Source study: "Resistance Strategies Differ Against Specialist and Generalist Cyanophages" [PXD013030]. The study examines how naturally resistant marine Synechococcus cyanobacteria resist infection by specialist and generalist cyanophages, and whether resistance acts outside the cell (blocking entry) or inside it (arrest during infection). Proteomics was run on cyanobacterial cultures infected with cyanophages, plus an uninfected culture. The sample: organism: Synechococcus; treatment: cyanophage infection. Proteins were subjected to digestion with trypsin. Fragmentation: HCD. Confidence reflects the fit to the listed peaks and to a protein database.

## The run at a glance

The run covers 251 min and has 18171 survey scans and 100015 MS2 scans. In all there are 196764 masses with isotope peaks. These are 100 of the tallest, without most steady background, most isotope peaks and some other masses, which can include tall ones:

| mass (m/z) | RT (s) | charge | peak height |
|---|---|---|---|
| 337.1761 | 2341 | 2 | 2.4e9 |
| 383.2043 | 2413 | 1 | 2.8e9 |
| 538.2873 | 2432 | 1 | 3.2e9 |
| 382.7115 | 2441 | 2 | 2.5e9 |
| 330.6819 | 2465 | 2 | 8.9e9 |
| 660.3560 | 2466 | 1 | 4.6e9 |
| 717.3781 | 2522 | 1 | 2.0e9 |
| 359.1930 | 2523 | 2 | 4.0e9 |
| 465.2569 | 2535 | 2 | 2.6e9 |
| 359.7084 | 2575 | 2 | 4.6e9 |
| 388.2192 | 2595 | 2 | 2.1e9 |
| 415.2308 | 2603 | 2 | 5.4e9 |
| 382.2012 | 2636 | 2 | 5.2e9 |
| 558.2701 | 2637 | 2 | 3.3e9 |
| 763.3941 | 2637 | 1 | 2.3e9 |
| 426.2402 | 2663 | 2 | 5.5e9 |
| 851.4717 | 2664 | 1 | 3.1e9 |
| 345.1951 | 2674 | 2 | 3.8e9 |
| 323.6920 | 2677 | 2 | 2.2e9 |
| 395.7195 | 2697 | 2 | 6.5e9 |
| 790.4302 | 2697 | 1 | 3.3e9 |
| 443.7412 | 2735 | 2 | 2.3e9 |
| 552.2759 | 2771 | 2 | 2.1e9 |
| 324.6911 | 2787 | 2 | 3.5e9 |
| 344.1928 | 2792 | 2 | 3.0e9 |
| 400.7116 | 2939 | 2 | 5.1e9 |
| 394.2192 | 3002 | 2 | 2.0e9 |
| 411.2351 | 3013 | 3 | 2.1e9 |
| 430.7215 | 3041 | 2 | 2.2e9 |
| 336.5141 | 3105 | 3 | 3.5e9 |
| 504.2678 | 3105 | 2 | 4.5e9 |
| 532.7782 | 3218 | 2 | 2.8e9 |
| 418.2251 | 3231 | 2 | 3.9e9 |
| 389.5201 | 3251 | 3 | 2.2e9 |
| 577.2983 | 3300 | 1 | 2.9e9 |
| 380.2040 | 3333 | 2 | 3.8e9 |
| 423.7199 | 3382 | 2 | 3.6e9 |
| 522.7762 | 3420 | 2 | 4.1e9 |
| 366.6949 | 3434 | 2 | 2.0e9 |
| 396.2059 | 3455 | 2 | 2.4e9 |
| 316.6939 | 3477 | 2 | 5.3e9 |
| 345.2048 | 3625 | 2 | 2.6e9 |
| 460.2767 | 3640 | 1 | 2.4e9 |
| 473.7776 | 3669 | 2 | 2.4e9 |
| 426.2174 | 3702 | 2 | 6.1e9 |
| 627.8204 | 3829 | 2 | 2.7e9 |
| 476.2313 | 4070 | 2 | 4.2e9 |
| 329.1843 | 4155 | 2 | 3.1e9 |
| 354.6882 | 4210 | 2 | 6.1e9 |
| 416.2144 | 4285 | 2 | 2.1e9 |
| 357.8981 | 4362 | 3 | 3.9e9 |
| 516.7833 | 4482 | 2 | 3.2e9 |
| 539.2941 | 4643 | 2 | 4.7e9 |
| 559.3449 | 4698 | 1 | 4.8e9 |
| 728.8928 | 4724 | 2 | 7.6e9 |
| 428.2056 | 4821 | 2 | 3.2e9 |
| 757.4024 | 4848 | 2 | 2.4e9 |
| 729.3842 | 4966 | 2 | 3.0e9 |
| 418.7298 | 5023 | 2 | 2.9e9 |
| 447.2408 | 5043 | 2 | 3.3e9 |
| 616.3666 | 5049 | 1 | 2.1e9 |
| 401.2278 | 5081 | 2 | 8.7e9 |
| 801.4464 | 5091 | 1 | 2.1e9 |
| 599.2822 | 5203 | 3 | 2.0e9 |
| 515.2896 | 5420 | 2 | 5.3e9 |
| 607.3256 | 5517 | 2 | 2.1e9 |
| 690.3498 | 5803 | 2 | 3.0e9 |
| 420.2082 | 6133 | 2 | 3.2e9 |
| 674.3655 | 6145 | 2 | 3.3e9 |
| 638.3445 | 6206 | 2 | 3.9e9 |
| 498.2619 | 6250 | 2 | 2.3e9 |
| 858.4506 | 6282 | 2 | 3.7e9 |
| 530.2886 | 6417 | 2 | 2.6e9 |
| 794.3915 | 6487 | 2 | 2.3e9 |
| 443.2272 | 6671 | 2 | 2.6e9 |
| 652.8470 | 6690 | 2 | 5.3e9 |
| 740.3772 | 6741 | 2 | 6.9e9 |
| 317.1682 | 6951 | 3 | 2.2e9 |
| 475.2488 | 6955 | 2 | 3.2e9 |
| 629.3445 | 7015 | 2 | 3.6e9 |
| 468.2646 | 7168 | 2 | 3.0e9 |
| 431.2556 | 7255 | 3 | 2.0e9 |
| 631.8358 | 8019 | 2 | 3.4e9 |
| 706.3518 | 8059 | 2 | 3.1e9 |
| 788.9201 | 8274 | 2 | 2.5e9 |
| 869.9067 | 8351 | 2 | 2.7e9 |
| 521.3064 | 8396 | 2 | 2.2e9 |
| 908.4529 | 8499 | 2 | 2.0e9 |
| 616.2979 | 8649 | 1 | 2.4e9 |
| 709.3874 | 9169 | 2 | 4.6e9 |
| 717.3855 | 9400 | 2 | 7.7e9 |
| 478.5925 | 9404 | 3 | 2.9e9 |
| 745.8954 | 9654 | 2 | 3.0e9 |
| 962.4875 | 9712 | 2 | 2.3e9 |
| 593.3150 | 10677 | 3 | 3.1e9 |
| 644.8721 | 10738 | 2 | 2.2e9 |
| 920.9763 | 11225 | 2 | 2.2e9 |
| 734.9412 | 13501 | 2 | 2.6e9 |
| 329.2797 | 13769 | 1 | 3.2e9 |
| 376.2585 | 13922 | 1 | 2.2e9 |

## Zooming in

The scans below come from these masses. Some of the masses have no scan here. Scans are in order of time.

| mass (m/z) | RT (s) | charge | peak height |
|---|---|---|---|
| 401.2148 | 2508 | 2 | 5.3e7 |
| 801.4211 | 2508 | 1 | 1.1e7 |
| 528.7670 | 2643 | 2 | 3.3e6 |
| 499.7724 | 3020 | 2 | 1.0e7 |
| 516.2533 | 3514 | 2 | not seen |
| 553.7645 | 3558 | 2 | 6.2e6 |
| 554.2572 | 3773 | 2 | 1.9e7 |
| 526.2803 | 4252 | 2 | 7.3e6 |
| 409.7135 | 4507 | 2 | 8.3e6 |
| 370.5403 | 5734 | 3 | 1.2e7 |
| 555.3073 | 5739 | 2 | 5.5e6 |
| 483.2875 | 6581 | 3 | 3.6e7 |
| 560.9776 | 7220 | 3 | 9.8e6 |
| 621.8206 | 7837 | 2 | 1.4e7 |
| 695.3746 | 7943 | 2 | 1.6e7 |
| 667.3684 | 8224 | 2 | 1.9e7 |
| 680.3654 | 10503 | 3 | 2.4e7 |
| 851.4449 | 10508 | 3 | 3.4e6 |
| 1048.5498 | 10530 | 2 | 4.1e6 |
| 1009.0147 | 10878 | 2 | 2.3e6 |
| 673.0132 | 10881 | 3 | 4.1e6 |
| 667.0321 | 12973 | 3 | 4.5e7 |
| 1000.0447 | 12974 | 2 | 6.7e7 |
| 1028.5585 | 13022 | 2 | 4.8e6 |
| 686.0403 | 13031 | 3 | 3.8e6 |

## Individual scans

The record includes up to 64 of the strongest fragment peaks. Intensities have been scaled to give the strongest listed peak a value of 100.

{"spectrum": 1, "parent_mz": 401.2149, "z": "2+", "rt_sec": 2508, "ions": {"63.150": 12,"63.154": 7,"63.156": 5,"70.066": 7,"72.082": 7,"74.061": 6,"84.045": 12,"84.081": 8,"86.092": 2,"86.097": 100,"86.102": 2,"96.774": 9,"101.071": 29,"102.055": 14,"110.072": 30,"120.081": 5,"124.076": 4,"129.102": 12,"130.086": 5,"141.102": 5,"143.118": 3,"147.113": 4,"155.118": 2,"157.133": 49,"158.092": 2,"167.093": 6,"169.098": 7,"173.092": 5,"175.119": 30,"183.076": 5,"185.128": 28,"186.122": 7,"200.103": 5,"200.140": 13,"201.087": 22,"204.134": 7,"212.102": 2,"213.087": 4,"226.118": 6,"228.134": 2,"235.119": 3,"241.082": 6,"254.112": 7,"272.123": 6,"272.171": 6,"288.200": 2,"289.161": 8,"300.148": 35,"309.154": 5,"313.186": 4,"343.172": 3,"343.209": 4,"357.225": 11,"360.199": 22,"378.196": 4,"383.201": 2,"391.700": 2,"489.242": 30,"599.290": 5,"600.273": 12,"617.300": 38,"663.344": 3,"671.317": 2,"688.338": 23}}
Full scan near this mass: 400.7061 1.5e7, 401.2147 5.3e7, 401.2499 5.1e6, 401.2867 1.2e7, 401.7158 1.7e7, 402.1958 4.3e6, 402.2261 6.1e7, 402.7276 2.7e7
Peak labels: 175.12 y1; 289.16 y2; 360.20 y3; 489.24 y4; 617.30 y5; 309.15 y5(2+); 688.34 y6; 185.13 b2; 313.19 b3; 158.09 y1-NH3; 343.17 y3-NH3; 599.29 y5-H2O; 600.27 y5-NH3; 300.15 y5-H2O(2+); 671.32 y6-NH3; 157.13 a2; 173.09 int(EA-CO); 183.08 int(EA-H2O); 200.10 int(AQ); 201.09 int(EA); 84.05 immonium E-H2O; 86.10 immonium L/I; 101.07 immonium Q; 102.06 immonium E
Match: LAQEANR (confidence 99%)

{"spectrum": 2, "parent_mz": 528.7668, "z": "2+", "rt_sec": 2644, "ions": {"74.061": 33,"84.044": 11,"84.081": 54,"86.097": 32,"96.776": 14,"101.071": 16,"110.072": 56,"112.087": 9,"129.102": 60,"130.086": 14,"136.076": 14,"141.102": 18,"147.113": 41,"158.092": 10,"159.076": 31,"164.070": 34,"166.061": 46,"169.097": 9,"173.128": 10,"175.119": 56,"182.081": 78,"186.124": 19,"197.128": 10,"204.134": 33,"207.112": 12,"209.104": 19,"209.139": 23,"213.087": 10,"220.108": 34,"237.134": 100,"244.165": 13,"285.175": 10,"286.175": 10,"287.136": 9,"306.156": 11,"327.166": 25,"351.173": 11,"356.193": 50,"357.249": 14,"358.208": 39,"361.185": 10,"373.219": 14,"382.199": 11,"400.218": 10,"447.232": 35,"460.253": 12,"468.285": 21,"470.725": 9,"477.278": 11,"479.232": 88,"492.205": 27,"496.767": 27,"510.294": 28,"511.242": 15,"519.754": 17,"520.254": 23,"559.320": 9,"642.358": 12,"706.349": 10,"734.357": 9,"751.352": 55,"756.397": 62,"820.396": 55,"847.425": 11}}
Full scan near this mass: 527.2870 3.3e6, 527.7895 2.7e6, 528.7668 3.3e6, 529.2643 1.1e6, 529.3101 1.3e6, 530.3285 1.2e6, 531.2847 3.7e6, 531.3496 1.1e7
Peak labels: 175.12 y1; 361.19 y3; 460.25 y4; 559.32 y5; 706.35 y6; 820.40 y7; 479.23 y8(2+); 237.13 b2; 351.17 b3; 158.09 y1-NH3; 287.14 y2-NH3; 642.36 y6-CH4SO; 756.40 y7-CH4SO; 447.23 y8-CH4SO(2+); 209.14 a2; 496.77 p-CH4SO(2+); 519.75 p-H2O(2+); 520.25 p-NH3(2+); 84.04 immonium E-H2O; 110.07 immonium H; 112.09 immonium R-NH3
Match: VHNM(+15.99)VVGER (confidence 99%)

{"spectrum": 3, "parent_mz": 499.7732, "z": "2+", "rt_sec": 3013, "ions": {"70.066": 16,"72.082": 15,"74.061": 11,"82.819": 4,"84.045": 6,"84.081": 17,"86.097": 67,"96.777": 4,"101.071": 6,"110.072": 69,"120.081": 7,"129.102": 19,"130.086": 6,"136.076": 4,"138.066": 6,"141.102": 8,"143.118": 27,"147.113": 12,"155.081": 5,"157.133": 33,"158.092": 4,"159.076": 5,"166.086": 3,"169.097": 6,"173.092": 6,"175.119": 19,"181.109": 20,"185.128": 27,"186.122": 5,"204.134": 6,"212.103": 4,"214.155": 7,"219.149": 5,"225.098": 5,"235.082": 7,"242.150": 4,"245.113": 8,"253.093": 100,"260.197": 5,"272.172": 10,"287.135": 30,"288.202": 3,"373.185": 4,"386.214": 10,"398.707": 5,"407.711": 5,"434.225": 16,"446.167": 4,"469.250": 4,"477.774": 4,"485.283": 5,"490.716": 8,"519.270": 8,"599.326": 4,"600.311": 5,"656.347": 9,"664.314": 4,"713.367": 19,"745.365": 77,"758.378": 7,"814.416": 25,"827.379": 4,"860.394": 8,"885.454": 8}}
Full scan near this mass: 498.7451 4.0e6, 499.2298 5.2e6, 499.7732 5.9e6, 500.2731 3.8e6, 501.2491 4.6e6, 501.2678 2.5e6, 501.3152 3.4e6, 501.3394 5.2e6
Peak labels: 175.12 y1; 272.17 y2; 386.21 y3; 485.28 y4; 599.33 y5; 656.35 y6; 713.37 y7; 814.42 y8; 407.71 y8(2+); 885.45 y9; 185.13 b2; 158.09 y1-NH3; 398.71 y8-H2O(2+); 434.23 y9-H2O(2+); 157.13 a2; 287.14 int(ATGG); 70.07 immonium P; 72.08 immonium V; 74.06 immonium T; 86.10 immonium L/I
Match: IATGGNVNPR (confidence 99%)

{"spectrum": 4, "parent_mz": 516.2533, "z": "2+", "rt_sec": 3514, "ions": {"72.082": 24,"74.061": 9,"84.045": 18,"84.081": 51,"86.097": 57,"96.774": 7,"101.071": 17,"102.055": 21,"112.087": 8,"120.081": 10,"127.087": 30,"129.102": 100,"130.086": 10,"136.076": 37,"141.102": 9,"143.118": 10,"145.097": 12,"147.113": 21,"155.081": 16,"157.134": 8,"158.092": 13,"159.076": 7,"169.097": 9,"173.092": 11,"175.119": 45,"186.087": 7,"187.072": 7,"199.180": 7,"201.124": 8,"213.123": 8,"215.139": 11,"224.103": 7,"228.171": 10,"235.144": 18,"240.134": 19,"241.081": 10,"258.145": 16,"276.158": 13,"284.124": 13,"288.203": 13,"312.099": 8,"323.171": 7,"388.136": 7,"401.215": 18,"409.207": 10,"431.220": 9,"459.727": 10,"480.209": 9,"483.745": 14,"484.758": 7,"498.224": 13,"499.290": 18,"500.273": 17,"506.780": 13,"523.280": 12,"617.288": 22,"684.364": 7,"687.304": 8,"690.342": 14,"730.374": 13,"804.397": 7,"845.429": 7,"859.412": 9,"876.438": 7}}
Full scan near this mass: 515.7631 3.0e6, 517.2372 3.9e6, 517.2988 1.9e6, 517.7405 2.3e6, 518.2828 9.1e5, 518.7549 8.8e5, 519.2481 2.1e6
Peak labels: 175.12 y1; 401.22 y3; 617.29 y5; 730.37 y6; 859.41 y7; 173.09 b2; 158.09 y1-NH3; 155.08 b2-H2O; 284.12 b3-H2O; 145.10 a2; 74.06 immonium T; 84.05 immonium E-H2O; 86.10 immonium L/I; 102.06 immonium E; 112.09 immonium R-NH3
Match: ATELSEPER (confidence 99%)

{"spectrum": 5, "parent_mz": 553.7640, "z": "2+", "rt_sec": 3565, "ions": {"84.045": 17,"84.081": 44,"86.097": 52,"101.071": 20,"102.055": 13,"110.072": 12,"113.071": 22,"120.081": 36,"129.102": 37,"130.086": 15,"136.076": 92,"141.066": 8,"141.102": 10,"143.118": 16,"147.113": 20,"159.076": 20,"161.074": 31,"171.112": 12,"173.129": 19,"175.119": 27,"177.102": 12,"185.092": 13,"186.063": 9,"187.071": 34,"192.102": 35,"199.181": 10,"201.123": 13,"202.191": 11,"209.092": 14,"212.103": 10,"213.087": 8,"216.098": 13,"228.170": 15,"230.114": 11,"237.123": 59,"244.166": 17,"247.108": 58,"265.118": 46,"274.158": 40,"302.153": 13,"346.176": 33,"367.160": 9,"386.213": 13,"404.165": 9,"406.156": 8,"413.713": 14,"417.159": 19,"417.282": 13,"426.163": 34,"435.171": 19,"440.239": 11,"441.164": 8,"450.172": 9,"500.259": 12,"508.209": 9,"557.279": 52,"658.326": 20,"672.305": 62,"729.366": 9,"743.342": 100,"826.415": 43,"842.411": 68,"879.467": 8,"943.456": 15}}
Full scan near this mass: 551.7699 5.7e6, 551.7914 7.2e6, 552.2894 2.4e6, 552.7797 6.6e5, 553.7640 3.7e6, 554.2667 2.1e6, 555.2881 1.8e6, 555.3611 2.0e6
Peak labels: 175.12 y1; 386.21 y4; 500.26 y5; 557.28 y6; 672.31 y7; 743.34 y8; 842.41 y9; 943.46 y10; 265.12 b2; 247.11 b2-H2O; 346.18 b3-H2O; 237.12 a2; 143.12 int(VA-CO); 159.08 int(AD-CO); 171.11 int(VA); 173.13 int(TV-CO); 187.07 int(AD); 201.12 int(TV); 212.10 int(GPG); 136.08 immonium Y
Match: YTVADGNGPGR (confidence 99%)

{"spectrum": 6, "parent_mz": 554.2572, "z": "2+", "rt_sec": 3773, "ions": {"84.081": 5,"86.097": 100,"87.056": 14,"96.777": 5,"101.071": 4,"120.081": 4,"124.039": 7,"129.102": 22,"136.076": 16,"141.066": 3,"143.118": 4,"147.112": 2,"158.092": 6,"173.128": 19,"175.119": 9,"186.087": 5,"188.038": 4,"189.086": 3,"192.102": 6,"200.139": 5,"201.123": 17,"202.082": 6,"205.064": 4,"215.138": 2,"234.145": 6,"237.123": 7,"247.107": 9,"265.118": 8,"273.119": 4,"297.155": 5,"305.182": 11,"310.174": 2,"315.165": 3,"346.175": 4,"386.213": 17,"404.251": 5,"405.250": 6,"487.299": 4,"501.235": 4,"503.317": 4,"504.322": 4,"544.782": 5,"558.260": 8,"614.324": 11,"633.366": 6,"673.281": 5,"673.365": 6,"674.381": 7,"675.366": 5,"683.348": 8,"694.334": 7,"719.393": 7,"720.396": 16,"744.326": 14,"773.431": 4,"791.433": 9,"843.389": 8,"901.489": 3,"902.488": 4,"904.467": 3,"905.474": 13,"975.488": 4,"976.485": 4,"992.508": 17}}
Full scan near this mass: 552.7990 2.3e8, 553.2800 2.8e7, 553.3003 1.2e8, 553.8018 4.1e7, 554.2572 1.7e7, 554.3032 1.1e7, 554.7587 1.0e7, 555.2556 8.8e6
Against scan 5, this peptide measures about 0.99 Da heavier. Recurring here: that scan's b2, y1 and y4. Moved by the same mass: scan 5's y5 to 501.24, y6 to 558.26, y7 to 673.28, y8 to 744.33, y9 to 843.39.
Peak labels: 175.12 y1; 386.21 y4; 501.24 y5; 558.26 y6; 673.28 y7; 744.33 y8; 843.39 y9; 265.12 b2; 158.09 y1-NH3; 247.11 b2-H2O; 346.18 b3-H2O; 237.12 a2; 136.08 immonium Y
Match: YTVADGN(+0.98)GPGR (confidence 99%)

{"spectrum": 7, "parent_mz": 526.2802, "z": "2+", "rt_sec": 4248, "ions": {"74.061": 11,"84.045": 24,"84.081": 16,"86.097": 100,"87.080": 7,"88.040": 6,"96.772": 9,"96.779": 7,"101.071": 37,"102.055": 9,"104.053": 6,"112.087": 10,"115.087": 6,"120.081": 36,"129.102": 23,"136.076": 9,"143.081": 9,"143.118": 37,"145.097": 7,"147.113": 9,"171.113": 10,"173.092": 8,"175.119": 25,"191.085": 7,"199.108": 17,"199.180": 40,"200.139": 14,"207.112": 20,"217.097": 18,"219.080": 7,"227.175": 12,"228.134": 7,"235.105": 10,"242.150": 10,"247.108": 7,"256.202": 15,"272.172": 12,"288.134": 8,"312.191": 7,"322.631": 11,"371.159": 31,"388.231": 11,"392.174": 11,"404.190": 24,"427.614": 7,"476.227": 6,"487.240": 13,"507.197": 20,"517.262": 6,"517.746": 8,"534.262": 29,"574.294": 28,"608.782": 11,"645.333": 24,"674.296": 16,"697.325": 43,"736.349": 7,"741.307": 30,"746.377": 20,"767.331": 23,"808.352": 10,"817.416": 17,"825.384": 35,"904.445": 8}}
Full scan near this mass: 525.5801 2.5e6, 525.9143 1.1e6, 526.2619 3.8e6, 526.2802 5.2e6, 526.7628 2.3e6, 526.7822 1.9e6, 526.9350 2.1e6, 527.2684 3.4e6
Peak labels: 175.12 y1; 534.26 y5; 697.33 y6; 825.38 y7; 227.18 b2; 808.35 y7-NH3; 404.19 y7-H2O(2+); 199.18 a2; 84.05 immonium Q-NH3; 86.10 immonium L/I; 101.07 immonium Q; 112.09 immonium R-NH3; 136.08 immonium Y
Match: LLQYGSQSR (confidence 99%)

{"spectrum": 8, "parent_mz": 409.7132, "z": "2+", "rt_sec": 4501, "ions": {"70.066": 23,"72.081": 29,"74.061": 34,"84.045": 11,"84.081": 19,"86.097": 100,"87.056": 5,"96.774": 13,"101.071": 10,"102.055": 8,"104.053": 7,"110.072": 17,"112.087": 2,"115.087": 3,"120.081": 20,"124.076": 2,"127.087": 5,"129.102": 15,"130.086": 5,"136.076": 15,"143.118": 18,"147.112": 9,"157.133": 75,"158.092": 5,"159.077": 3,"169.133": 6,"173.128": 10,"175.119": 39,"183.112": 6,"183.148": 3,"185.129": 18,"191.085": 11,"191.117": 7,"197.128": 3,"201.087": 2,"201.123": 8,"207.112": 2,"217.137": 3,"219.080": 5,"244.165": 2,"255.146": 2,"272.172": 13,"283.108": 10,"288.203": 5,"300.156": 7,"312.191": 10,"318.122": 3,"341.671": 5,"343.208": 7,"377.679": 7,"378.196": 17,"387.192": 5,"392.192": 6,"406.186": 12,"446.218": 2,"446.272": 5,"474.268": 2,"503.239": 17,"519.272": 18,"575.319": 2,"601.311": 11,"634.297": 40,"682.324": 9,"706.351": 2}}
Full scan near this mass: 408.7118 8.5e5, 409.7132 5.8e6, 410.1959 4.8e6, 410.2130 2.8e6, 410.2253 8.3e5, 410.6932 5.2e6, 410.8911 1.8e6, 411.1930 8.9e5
Peak labels: 175.12 y1; 406.19 y3; 519.27 y4; 634.30 y5; 185.13 b2; 300.16 b3; 158.09 y1-NH3; 318.12 y2-NH3; 157.13 a2; 86.10 immonium L/I; 112.09 immonium R-NH3
Match: AIDLAC(+57.02)R (confidence 75%)

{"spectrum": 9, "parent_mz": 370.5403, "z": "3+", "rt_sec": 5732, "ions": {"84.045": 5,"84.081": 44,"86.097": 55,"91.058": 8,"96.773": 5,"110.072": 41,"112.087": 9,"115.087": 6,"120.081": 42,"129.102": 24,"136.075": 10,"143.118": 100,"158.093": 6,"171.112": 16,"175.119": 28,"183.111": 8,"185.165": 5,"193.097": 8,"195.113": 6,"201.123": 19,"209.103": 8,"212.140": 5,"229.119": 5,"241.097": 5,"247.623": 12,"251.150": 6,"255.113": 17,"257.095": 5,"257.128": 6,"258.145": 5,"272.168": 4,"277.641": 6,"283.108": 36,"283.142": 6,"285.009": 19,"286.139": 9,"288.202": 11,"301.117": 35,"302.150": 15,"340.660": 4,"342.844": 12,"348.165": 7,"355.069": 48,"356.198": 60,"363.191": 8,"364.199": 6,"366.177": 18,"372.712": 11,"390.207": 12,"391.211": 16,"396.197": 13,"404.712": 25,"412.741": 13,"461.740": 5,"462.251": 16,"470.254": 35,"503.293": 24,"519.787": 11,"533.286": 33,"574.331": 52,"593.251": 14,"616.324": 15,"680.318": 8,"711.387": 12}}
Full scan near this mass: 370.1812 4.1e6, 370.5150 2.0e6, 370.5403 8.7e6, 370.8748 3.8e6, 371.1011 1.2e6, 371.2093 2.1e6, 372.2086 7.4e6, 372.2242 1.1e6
Peak labels: 175.12 y1; 390.21 y3; 503.29 y4; 574.33 y5; 711.39 y6; 356.20 y6(2+); 412.74 y7(2+); 470.25 y8(2+); 519.79 y9(2+); 171.11 b2; 286.14 b3; 158.09 y1-NH3; 461.74 y8-NH3(2+); 143.12 a2; 258.15 a3; 183.11 int(LS-H2O); 201.12 int(LS); 209.10 int(HA); 229.12 int(DL); 251.15 int(LH); 366.18 int(DLH); 84.05 immonium Q-NH3; 86.10 immonium L/I; 110.07 immonium H; 112.09 immonium R-NH3
Match: AVDLHALSQR (confidence 99%)

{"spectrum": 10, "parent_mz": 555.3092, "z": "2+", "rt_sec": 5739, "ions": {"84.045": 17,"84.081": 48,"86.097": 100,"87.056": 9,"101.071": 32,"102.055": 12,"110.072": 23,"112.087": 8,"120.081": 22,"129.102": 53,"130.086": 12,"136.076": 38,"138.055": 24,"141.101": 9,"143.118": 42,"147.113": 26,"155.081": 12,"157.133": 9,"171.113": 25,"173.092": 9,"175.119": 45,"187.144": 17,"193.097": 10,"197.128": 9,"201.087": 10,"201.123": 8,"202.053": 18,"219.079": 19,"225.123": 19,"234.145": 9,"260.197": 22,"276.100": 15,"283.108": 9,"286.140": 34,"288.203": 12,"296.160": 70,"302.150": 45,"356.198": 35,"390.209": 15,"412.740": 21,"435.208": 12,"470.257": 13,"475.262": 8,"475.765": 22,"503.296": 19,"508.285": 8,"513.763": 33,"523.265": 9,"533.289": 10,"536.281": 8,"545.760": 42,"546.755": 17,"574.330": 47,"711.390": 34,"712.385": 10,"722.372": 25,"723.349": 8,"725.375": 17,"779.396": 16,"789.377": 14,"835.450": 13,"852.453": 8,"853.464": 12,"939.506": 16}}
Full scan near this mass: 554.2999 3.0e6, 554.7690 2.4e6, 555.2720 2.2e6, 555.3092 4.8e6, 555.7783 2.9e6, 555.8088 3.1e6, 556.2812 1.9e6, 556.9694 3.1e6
Same neutral mass as scan 9, at another charge and at about the same time. Recurring here: that scan's y1, y3, y4, y5, y6, y6(2+), y7(2+) and y8(2+).
Peak labels: 175.12 y1; 390.21 y3; 503.30 y4; 574.33 y5; 711.39 y6; 356.20 y6(2+); 412.74 y7(2+); 939.51 y8; 470.26 y8(2+); 171.11 b2; 286.14 b3; 536.28 b5; 143.12 a2; 508.29 a5; 84.05 immonium Q-NH3; 86.10 immonium L/I; 101.07 immonium Q; 110.07 immonium H; 112.09 immonium R-NH3
Match: AVDLHALSQR (confidence 99%)

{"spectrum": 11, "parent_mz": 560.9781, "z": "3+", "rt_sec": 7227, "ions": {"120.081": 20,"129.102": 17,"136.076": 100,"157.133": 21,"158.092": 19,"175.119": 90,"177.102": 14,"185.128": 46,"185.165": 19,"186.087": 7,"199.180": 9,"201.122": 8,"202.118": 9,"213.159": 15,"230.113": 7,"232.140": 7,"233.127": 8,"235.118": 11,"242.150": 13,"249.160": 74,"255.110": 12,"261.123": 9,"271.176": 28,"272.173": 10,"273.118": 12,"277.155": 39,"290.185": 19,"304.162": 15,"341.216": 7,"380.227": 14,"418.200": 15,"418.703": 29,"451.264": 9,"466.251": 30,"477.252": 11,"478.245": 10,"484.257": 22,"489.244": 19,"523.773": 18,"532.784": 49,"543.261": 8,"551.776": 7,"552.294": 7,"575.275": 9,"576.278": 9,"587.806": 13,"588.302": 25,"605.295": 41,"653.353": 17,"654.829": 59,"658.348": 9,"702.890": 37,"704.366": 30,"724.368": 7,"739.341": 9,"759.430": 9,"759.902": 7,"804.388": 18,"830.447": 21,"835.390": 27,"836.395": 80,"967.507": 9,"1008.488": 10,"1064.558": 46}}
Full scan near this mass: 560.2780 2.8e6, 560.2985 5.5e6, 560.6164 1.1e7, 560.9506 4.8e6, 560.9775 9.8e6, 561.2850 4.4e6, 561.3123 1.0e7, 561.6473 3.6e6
Peak labels: 175.12 y1; 830.45 y8; 967.51 y9; 484.26 y9(2+); 1064.56 y10; 532.78 y10(2+); 653.35 y12(2+); 702.89 y13(2+); 759.43 y14(2+); 277.16 b2; 158.09 y1-NH3; 523.77 y10-H2O(2+); 587.81 y11-H2O(2+); 588.30 y11-NH3(2+); 249.16 a2; 185.17 int(LV-CO); 186.09 int(GQ); 201.12 int(IS); 213.16 int(LV); 235.12 int(PH); 242.15 int(LQ); 341.22 int(VLQ); 136.08 immonium Y
Match: YLVLQPHGQGVNISR (confidence 99%)

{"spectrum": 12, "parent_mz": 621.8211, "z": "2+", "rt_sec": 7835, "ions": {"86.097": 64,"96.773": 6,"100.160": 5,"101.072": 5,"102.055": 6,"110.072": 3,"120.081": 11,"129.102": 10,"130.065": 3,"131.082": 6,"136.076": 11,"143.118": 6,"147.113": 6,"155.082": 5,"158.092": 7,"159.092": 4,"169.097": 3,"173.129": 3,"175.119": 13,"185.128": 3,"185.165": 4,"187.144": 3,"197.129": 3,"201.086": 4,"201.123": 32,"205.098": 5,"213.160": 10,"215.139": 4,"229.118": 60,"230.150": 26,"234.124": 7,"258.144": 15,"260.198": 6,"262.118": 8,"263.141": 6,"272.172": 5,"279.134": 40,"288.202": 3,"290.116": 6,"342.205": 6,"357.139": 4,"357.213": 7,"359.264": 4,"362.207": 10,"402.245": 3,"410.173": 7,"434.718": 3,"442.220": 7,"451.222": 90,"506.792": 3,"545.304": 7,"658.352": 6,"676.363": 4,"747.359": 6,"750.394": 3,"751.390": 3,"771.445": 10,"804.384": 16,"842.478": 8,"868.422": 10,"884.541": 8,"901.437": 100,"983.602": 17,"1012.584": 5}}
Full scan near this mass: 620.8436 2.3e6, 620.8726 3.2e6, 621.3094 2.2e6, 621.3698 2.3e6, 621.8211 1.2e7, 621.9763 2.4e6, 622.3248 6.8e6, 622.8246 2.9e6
Peak labels: 175.12 y1; 545.30 y4; 747.36 y6; 804.38 y7; 901.44 y8; 451.22 y8(2+); 229.12 b2; 342.21 b3; 158.09 y1-NH3; 442.22 y8-H2O(2+); 201.12 a2; 155.08 int(PG); 357.14 int(PGSD); 86.10 immonium L/I; 101.07 immonium Q; 102.06 immonium E
Match: DLIPGSDELQR (confidence 99%)

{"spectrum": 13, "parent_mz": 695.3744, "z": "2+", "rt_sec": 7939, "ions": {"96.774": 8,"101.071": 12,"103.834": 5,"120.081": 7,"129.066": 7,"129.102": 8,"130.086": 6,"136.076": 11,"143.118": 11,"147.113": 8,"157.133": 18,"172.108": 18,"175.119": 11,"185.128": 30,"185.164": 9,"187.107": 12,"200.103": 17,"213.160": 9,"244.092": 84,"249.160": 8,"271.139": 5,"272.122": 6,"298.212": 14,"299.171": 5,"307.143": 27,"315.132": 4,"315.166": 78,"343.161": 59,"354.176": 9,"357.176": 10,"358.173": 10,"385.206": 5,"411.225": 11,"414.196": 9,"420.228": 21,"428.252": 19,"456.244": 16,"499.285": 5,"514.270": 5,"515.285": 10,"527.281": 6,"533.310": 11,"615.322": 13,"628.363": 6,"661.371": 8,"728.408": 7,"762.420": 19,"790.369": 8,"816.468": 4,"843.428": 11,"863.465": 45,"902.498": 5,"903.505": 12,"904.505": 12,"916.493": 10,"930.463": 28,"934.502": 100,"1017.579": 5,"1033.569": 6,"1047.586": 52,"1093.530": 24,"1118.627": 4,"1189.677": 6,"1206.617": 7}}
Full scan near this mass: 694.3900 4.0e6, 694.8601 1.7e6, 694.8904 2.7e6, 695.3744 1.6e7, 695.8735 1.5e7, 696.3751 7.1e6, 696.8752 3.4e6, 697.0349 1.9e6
Peak labels: 147.11 y1; 307.14 y2; 420.23 y3; 533.31 y4; 661.37 y5; 762.42 y6; 863.47 y7; 934.50 y8; 1047.59 y9; 129.07 b2; 244.09 b3; 343.16 b4; 456.24 b5; 527.28 b6; 129.10 y1-H2O; 130.09 y1-NH3; 916.49 y8-H2O; 101.07 a2; 315.17 a4; 428.25 a5; 499.29 a6; 157.13 int(IA-CO); 185.13 int(IA); 185.16 int(VI-CO); 213.16 int(VI); 272.12 int(GDV); 385.21 int(GDVI)
Match: AGDVIATTQILC(+57.02)K (confidence 99%)

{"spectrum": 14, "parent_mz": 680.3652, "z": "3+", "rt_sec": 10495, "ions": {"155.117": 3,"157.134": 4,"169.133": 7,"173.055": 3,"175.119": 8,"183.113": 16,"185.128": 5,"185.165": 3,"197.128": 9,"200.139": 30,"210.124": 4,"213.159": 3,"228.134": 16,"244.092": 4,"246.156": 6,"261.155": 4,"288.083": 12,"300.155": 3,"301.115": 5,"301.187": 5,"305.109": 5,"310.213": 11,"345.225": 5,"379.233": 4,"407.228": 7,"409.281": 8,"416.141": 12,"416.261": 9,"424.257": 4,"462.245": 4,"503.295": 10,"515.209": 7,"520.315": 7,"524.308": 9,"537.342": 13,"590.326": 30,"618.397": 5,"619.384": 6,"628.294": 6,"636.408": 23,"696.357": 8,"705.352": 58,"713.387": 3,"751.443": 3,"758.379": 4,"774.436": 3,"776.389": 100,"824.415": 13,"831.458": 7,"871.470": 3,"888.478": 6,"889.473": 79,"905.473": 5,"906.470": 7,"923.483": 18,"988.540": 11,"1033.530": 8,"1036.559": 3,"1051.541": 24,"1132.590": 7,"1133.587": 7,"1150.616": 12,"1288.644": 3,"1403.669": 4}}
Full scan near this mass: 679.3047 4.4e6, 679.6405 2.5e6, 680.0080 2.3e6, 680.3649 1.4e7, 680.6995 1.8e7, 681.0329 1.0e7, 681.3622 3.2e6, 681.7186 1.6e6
Peak labels: 175.12 y1; 246.16 y2; 345.23 y3; 416.26 y4; 503.30 y5; 590.33 y6; 705.35 y7; 776.39 y8; 889.47 y9; 988.54 y10; 1288.64 y13; 1403.67 y14; 906.47 y18(2+); 228.13 b2; 424.26 b4; 537.34 b5; 636.41 b6; 923.48 b9; 1051.54 b10; 1150.62 b11; 758.38 y8-H2O; 871.47 y9-H2O; 210.12 b2-H2O; 407.23 b4-NH3; 520.32 b5-NH3; 618.40 b6-H2O; 619.38 b6-NH3; 905.47 b9-H2O; 1033.53 b10-H2O; 1132.59 b11-H2O; 1133.59 b11-NH3; 200.14 a2; 157.13 int(IA-CO); 169.13 int(VP-CO); 173.06 int(DG); 185.13 int(IA); 185.17 int(VL-CO); 197.13 int(VP); 213.16 int(VL); 244.09 int(DQ); 288.08 int(DGD); 300.16 int(IAD); 301.12 int(GDQ); 310.21 int(PVL); 409.28 int(VPVL); 416.14 int(DGDQ); 524.31 int(PVLVD)
Match: QVPVLVDGDQVIADSSAVAR (confidence 99%)

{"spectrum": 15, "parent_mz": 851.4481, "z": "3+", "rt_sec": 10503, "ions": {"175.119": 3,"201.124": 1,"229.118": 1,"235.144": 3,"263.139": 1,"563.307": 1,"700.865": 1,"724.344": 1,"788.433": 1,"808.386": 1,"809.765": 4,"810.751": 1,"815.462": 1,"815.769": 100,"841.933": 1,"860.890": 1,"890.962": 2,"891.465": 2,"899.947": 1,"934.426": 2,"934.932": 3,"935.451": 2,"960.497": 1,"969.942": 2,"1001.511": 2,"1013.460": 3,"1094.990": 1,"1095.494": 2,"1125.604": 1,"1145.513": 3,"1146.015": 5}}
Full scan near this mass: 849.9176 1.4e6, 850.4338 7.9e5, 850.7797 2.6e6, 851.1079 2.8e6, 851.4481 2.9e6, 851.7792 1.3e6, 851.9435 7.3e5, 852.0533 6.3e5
Peak labels: no ion series assigned
Match: unknown

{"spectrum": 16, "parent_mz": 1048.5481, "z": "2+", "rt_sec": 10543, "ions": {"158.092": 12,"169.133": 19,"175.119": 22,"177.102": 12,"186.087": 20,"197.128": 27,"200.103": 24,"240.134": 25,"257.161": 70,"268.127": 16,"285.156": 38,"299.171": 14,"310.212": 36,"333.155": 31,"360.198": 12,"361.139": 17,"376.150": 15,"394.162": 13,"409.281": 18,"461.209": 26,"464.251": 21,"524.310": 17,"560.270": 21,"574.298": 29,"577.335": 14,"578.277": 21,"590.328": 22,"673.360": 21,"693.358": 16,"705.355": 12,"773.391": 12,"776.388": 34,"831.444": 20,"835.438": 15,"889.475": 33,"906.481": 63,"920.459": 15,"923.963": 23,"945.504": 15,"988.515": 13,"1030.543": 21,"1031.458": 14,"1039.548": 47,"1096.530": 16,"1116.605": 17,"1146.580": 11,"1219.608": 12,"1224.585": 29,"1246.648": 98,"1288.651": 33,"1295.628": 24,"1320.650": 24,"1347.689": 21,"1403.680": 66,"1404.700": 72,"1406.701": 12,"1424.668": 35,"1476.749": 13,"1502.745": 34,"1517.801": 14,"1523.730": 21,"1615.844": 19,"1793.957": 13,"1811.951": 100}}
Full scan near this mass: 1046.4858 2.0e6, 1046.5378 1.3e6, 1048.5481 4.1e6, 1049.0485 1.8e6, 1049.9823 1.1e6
Relative to scan 14, the neutral mass is about 57.01 Da heavier. The peaks in common include scan 14's y1, y6, y7, y8, y9, y13, y14 and y18(2+).
Peak labels: 175.12 y1; 590.33 y6; 705.36 y7; 776.39 y8; 889.48 y9; 1116.61 y11; 1288.65 y13; 1403.68 y14; 1502.75 y15; 1615.84 y16; 1811.95 y18; 906.48 y18(2+); 186.09 b1; 285.16 b2; 1793.96 y18-H2O; 268.13 b2-NH3; 464.25 b4-NH3; 577.34 b5-NH3; 158.09 a1; 257.16 a2; 1039.55 p-H2O(2+); 169.13 int(VP-CO); 197.13 int(VP); 310.21 int(PVL); 361.14 int(ADSS); 409.28 int(VPVL); 524.31 int(PVLVD)
Match: (+57.02)-QVPVLVDGDQVIADSSAVAR (confidence 85%)

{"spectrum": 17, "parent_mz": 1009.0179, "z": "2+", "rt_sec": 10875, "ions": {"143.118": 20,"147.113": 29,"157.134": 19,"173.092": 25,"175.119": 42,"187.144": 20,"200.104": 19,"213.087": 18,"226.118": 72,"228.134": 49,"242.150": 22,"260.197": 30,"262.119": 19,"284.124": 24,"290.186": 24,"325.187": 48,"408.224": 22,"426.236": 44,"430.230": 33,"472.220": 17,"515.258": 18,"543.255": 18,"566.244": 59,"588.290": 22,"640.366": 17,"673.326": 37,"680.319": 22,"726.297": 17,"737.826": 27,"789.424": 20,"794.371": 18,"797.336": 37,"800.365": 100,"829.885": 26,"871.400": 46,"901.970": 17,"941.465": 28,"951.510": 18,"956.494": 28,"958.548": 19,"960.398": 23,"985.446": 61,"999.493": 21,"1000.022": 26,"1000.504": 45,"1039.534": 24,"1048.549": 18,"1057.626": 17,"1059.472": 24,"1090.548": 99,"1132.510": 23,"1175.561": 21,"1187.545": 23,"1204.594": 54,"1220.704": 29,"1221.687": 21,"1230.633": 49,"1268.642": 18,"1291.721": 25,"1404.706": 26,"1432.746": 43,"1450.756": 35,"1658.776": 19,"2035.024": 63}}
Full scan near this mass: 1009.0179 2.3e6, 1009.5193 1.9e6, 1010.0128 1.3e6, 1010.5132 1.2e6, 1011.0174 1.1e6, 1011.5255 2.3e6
Peak labels: 147.11 y1; 260.20 y2; 958.55 y9; 1057.63 y10; 1220.70 y11; 1291.72 y12; 901.97 y17(2+); 951.51 y18(2+); 726.30 b7; 797.34 b8; 960.40 b9; 1059.47 b10; 1187.55 b11; 737.83 b14(2+); 794.37 b15(2+); 1658.78 b16; 829.89 b16(2+); 1000.02 p-H2O(2+); 1000.50 p-NH3(2+)
Match: DVGSETHAYVQSAELAVLK (confidence 99%)

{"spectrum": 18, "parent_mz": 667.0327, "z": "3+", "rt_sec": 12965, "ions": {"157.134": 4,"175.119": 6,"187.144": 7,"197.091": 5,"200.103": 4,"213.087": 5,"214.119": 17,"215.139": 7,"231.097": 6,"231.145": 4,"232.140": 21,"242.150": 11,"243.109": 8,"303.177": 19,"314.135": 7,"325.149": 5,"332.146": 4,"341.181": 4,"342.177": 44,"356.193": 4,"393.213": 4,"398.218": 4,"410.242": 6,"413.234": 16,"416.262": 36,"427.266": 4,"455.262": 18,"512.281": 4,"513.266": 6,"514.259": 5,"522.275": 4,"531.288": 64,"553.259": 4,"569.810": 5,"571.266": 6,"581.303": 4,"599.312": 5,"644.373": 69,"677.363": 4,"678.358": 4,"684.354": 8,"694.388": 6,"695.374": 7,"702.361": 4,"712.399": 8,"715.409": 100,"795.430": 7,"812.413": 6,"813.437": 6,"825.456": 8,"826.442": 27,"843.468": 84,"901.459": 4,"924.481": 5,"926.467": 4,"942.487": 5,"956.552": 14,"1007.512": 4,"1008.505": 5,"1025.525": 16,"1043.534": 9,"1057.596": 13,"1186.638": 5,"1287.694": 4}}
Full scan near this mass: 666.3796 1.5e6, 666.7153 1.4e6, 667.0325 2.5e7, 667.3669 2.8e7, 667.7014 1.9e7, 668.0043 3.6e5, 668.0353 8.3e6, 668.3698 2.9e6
Peak labels: 175.12 y1; 232.14 y2; 303.18 y3; 416.26 y4; 531.29 y5; 644.37 y6; 715.41 y7; 843.47 y8; 956.55 y9; 1057.60 y10; 1186.64 y11; 1287.69 y12; 214.12 b2; 342.18 b3; 455.26 b4; 512.28 b5; 599.31 b6; 712.40 b7; 942.49 b9; 1043.53 b10; 514.26 y5-NH3; 825.46 y8-H2O; 826.44 y8-NH3; 413.23 y8-H2O(2+); 197.09 b2-NH3; 325.15 b3-NH3; 581.30 b6-H2O; 694.39 b7-H2O; 695.37 b7-NH3; 795.43 b8-H2O; 924.48 b9-H2O; 1025.53 b10-H2O; 427.27 a4; 187.14 int(LT-CO); 200.10 int(QA); 213.09 int(TE-H2O); 215.14 int(LT); 231.10 int(TE); 242.15 int(QI); 243.11 int(NQ); 314.14 int(TET-H2O); 332.15 int(TET); 356.19 int(NQI)
Match: VNQIGSLTETLQAIDLAGR (confidence 99%)

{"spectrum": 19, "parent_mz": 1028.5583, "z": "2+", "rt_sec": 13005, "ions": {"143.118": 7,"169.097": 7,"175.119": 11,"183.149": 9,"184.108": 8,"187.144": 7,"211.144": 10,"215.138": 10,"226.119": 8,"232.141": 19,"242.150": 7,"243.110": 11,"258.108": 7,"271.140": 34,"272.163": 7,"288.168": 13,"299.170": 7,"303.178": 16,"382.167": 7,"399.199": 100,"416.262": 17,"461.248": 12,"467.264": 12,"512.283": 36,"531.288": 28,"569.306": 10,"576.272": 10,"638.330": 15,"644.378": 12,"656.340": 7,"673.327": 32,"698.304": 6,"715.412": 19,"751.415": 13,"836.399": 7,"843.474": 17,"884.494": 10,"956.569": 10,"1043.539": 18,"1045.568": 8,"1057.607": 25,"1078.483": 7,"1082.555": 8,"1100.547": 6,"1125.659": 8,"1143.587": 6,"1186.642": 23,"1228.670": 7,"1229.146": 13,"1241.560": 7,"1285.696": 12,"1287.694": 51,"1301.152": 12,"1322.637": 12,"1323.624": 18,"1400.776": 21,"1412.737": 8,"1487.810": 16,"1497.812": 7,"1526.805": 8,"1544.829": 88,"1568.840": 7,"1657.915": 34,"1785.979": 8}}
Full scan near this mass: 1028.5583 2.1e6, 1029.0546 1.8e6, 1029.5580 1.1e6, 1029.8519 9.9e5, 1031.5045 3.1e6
Relative to scan 18, the neutral mass is about 57.03 Da heavier. The peaks in common include scan 18's y4, y5, y6, y7, y8, y10, y11 and y12. Moved by the same mass: scan 18's b2 to 271.14, b3 to 399.20, b4 to 512.28, b5 to 569.31, b6 to 656.34.
Peak labels: 175.12 y1; 232.14 y2; 303.18 y3; 416.26 y4; 531.29 y5; 644.38 y6; 715.41 y7; 843.47 y8; 1057.61 y10; 1186.64 y11; 1287.69 y12; 1400.78 y13; 1487.81 y14; 1544.83 y15; 1657.92 y16; 1785.98 y17; 271.14 b2; 399.20 b3; 512.28 b4; 569.31 b5; 656.34 b6; 1412.74 b13; 1526.81 y15-H2O; 884.49 y17-H2O(2+); 638.33 b6-H2O; 751.42 b7-H2O; 1082.56 b10-H2O; 187.14 int(LT-CO); 215.14 int(LT); 242.15 int(QI); 243.11 int(NQ); 299.17 int(QIG)
Match: (+57.02)-VNQIGSLTETLQAIDLAGR (confidence 70%)

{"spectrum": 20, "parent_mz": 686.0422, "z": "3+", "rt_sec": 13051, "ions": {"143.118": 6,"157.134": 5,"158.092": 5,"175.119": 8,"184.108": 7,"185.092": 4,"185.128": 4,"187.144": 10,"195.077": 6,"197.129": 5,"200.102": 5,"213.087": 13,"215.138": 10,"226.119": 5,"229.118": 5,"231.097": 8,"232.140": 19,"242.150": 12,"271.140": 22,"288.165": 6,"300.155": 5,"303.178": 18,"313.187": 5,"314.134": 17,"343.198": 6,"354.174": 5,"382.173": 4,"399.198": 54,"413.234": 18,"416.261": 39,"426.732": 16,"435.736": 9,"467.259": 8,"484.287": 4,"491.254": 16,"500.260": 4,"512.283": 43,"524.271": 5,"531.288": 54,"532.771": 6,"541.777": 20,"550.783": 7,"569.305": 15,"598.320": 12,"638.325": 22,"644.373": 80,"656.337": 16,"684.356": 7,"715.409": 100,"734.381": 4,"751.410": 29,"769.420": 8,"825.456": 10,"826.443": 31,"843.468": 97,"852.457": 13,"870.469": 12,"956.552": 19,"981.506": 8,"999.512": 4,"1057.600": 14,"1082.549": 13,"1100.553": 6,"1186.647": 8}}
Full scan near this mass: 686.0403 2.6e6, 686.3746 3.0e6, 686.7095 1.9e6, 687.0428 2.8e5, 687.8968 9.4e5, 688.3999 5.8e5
Compared with scan 18, the neutral mass is about 57.03 Da heavier. The peaks in common include that scan's y4, y5, y6, y7, y8, y9, y10 and y11. Shifted by that mass: that scan's b2 to 271.14, b3 to 399.20, b4 to 512.28, b5 to 569.31, b6 to 656.34.
Peak labels: 175.12 y1; 232.14 y2; 303.18 y3; 416.26 y4; 531.29 y5; 644.37 y6; 715.41 y7; 843.47 y8; 956.55 y9; 1057.60 y10; 1186.65 y11; 271.14 b2; 399.20 b3; 512.28 b4; 569.31 b5; 656.34 b6; 769.42 b7; 870.47 b8; 999.51 b9; 1100.55 b10; 158.09 y1-NH3; 825.46 y8-H2O; 826.44 y8-NH3; 413.23 y8-H2O(2+); 382.17 b3-NH3; 638.33 b6-H2O; 751.41 b7-H2O; 852.46 b8-H2O; 981.51 b9-H2O; 1082.55 b10-H2O; 484.29 a4; 157.13 int(AI-CO); 185.13 int(AI); 187.14 int(LT-CO); 197.13 int(LT-H2O); 200.10 int(QA); 213.09 int(TE-H2O); 215.14 int(LT); 229.12 int(ID); 231.10 int(TE); 242.15 int(QI); 300.16 int(AID); 313.19 int(LQA); 343.20 int(TLQ)
Match: (+57.02)-VNQIGSLTETLQAIDLAGR (confidence 65%)

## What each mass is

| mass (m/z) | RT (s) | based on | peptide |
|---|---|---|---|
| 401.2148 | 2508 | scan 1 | LAQEANR |
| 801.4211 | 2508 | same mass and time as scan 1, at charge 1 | LAQEANR |
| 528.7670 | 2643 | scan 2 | VHNM(+15.99)VVGER |
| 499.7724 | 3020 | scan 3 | IATGGNVNPR |
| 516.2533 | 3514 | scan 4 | ATELSEPER |
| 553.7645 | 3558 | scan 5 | YTVADGNGPGR |
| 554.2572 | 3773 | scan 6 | YTVADGN(+0.98)GPGR |
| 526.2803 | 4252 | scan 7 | LLQYGSQSR |
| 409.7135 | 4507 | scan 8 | AIDLAC(+57.02)R (uncertain) |
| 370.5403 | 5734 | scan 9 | AVDLHALSQR |
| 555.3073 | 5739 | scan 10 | AVDLHALSQR |
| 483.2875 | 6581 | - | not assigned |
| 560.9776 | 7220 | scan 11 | YLVLQPHGQGVNISR |
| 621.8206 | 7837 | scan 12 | DLIPGSDELQR |
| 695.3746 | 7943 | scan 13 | AGDVIATTQILC(+57.02)K |
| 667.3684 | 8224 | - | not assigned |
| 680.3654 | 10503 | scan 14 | QVPVLVDGDQVIADSSAVAR |
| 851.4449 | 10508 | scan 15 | not assigned |
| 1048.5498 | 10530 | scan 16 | (+57.02)-QVPVLVDGDQVIADSSAVAR |
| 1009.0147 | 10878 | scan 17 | DVGSETHAYVQSAELAVLK |
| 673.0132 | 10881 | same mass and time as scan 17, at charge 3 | DVGSETHAYVQSAELAVLK |
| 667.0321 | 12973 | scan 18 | VNQIGSLTETLQAIDLAGR |
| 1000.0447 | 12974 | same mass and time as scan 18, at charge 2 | VNQIGSLTETLQAIDLAGR |
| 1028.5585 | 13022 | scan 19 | (+57.02)-VNQIGSLTETLQAIDLAGR (uncertain) |
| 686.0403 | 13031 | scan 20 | (+57.02)-VNQIGSLTETLQAIDLAGR (uncertain) |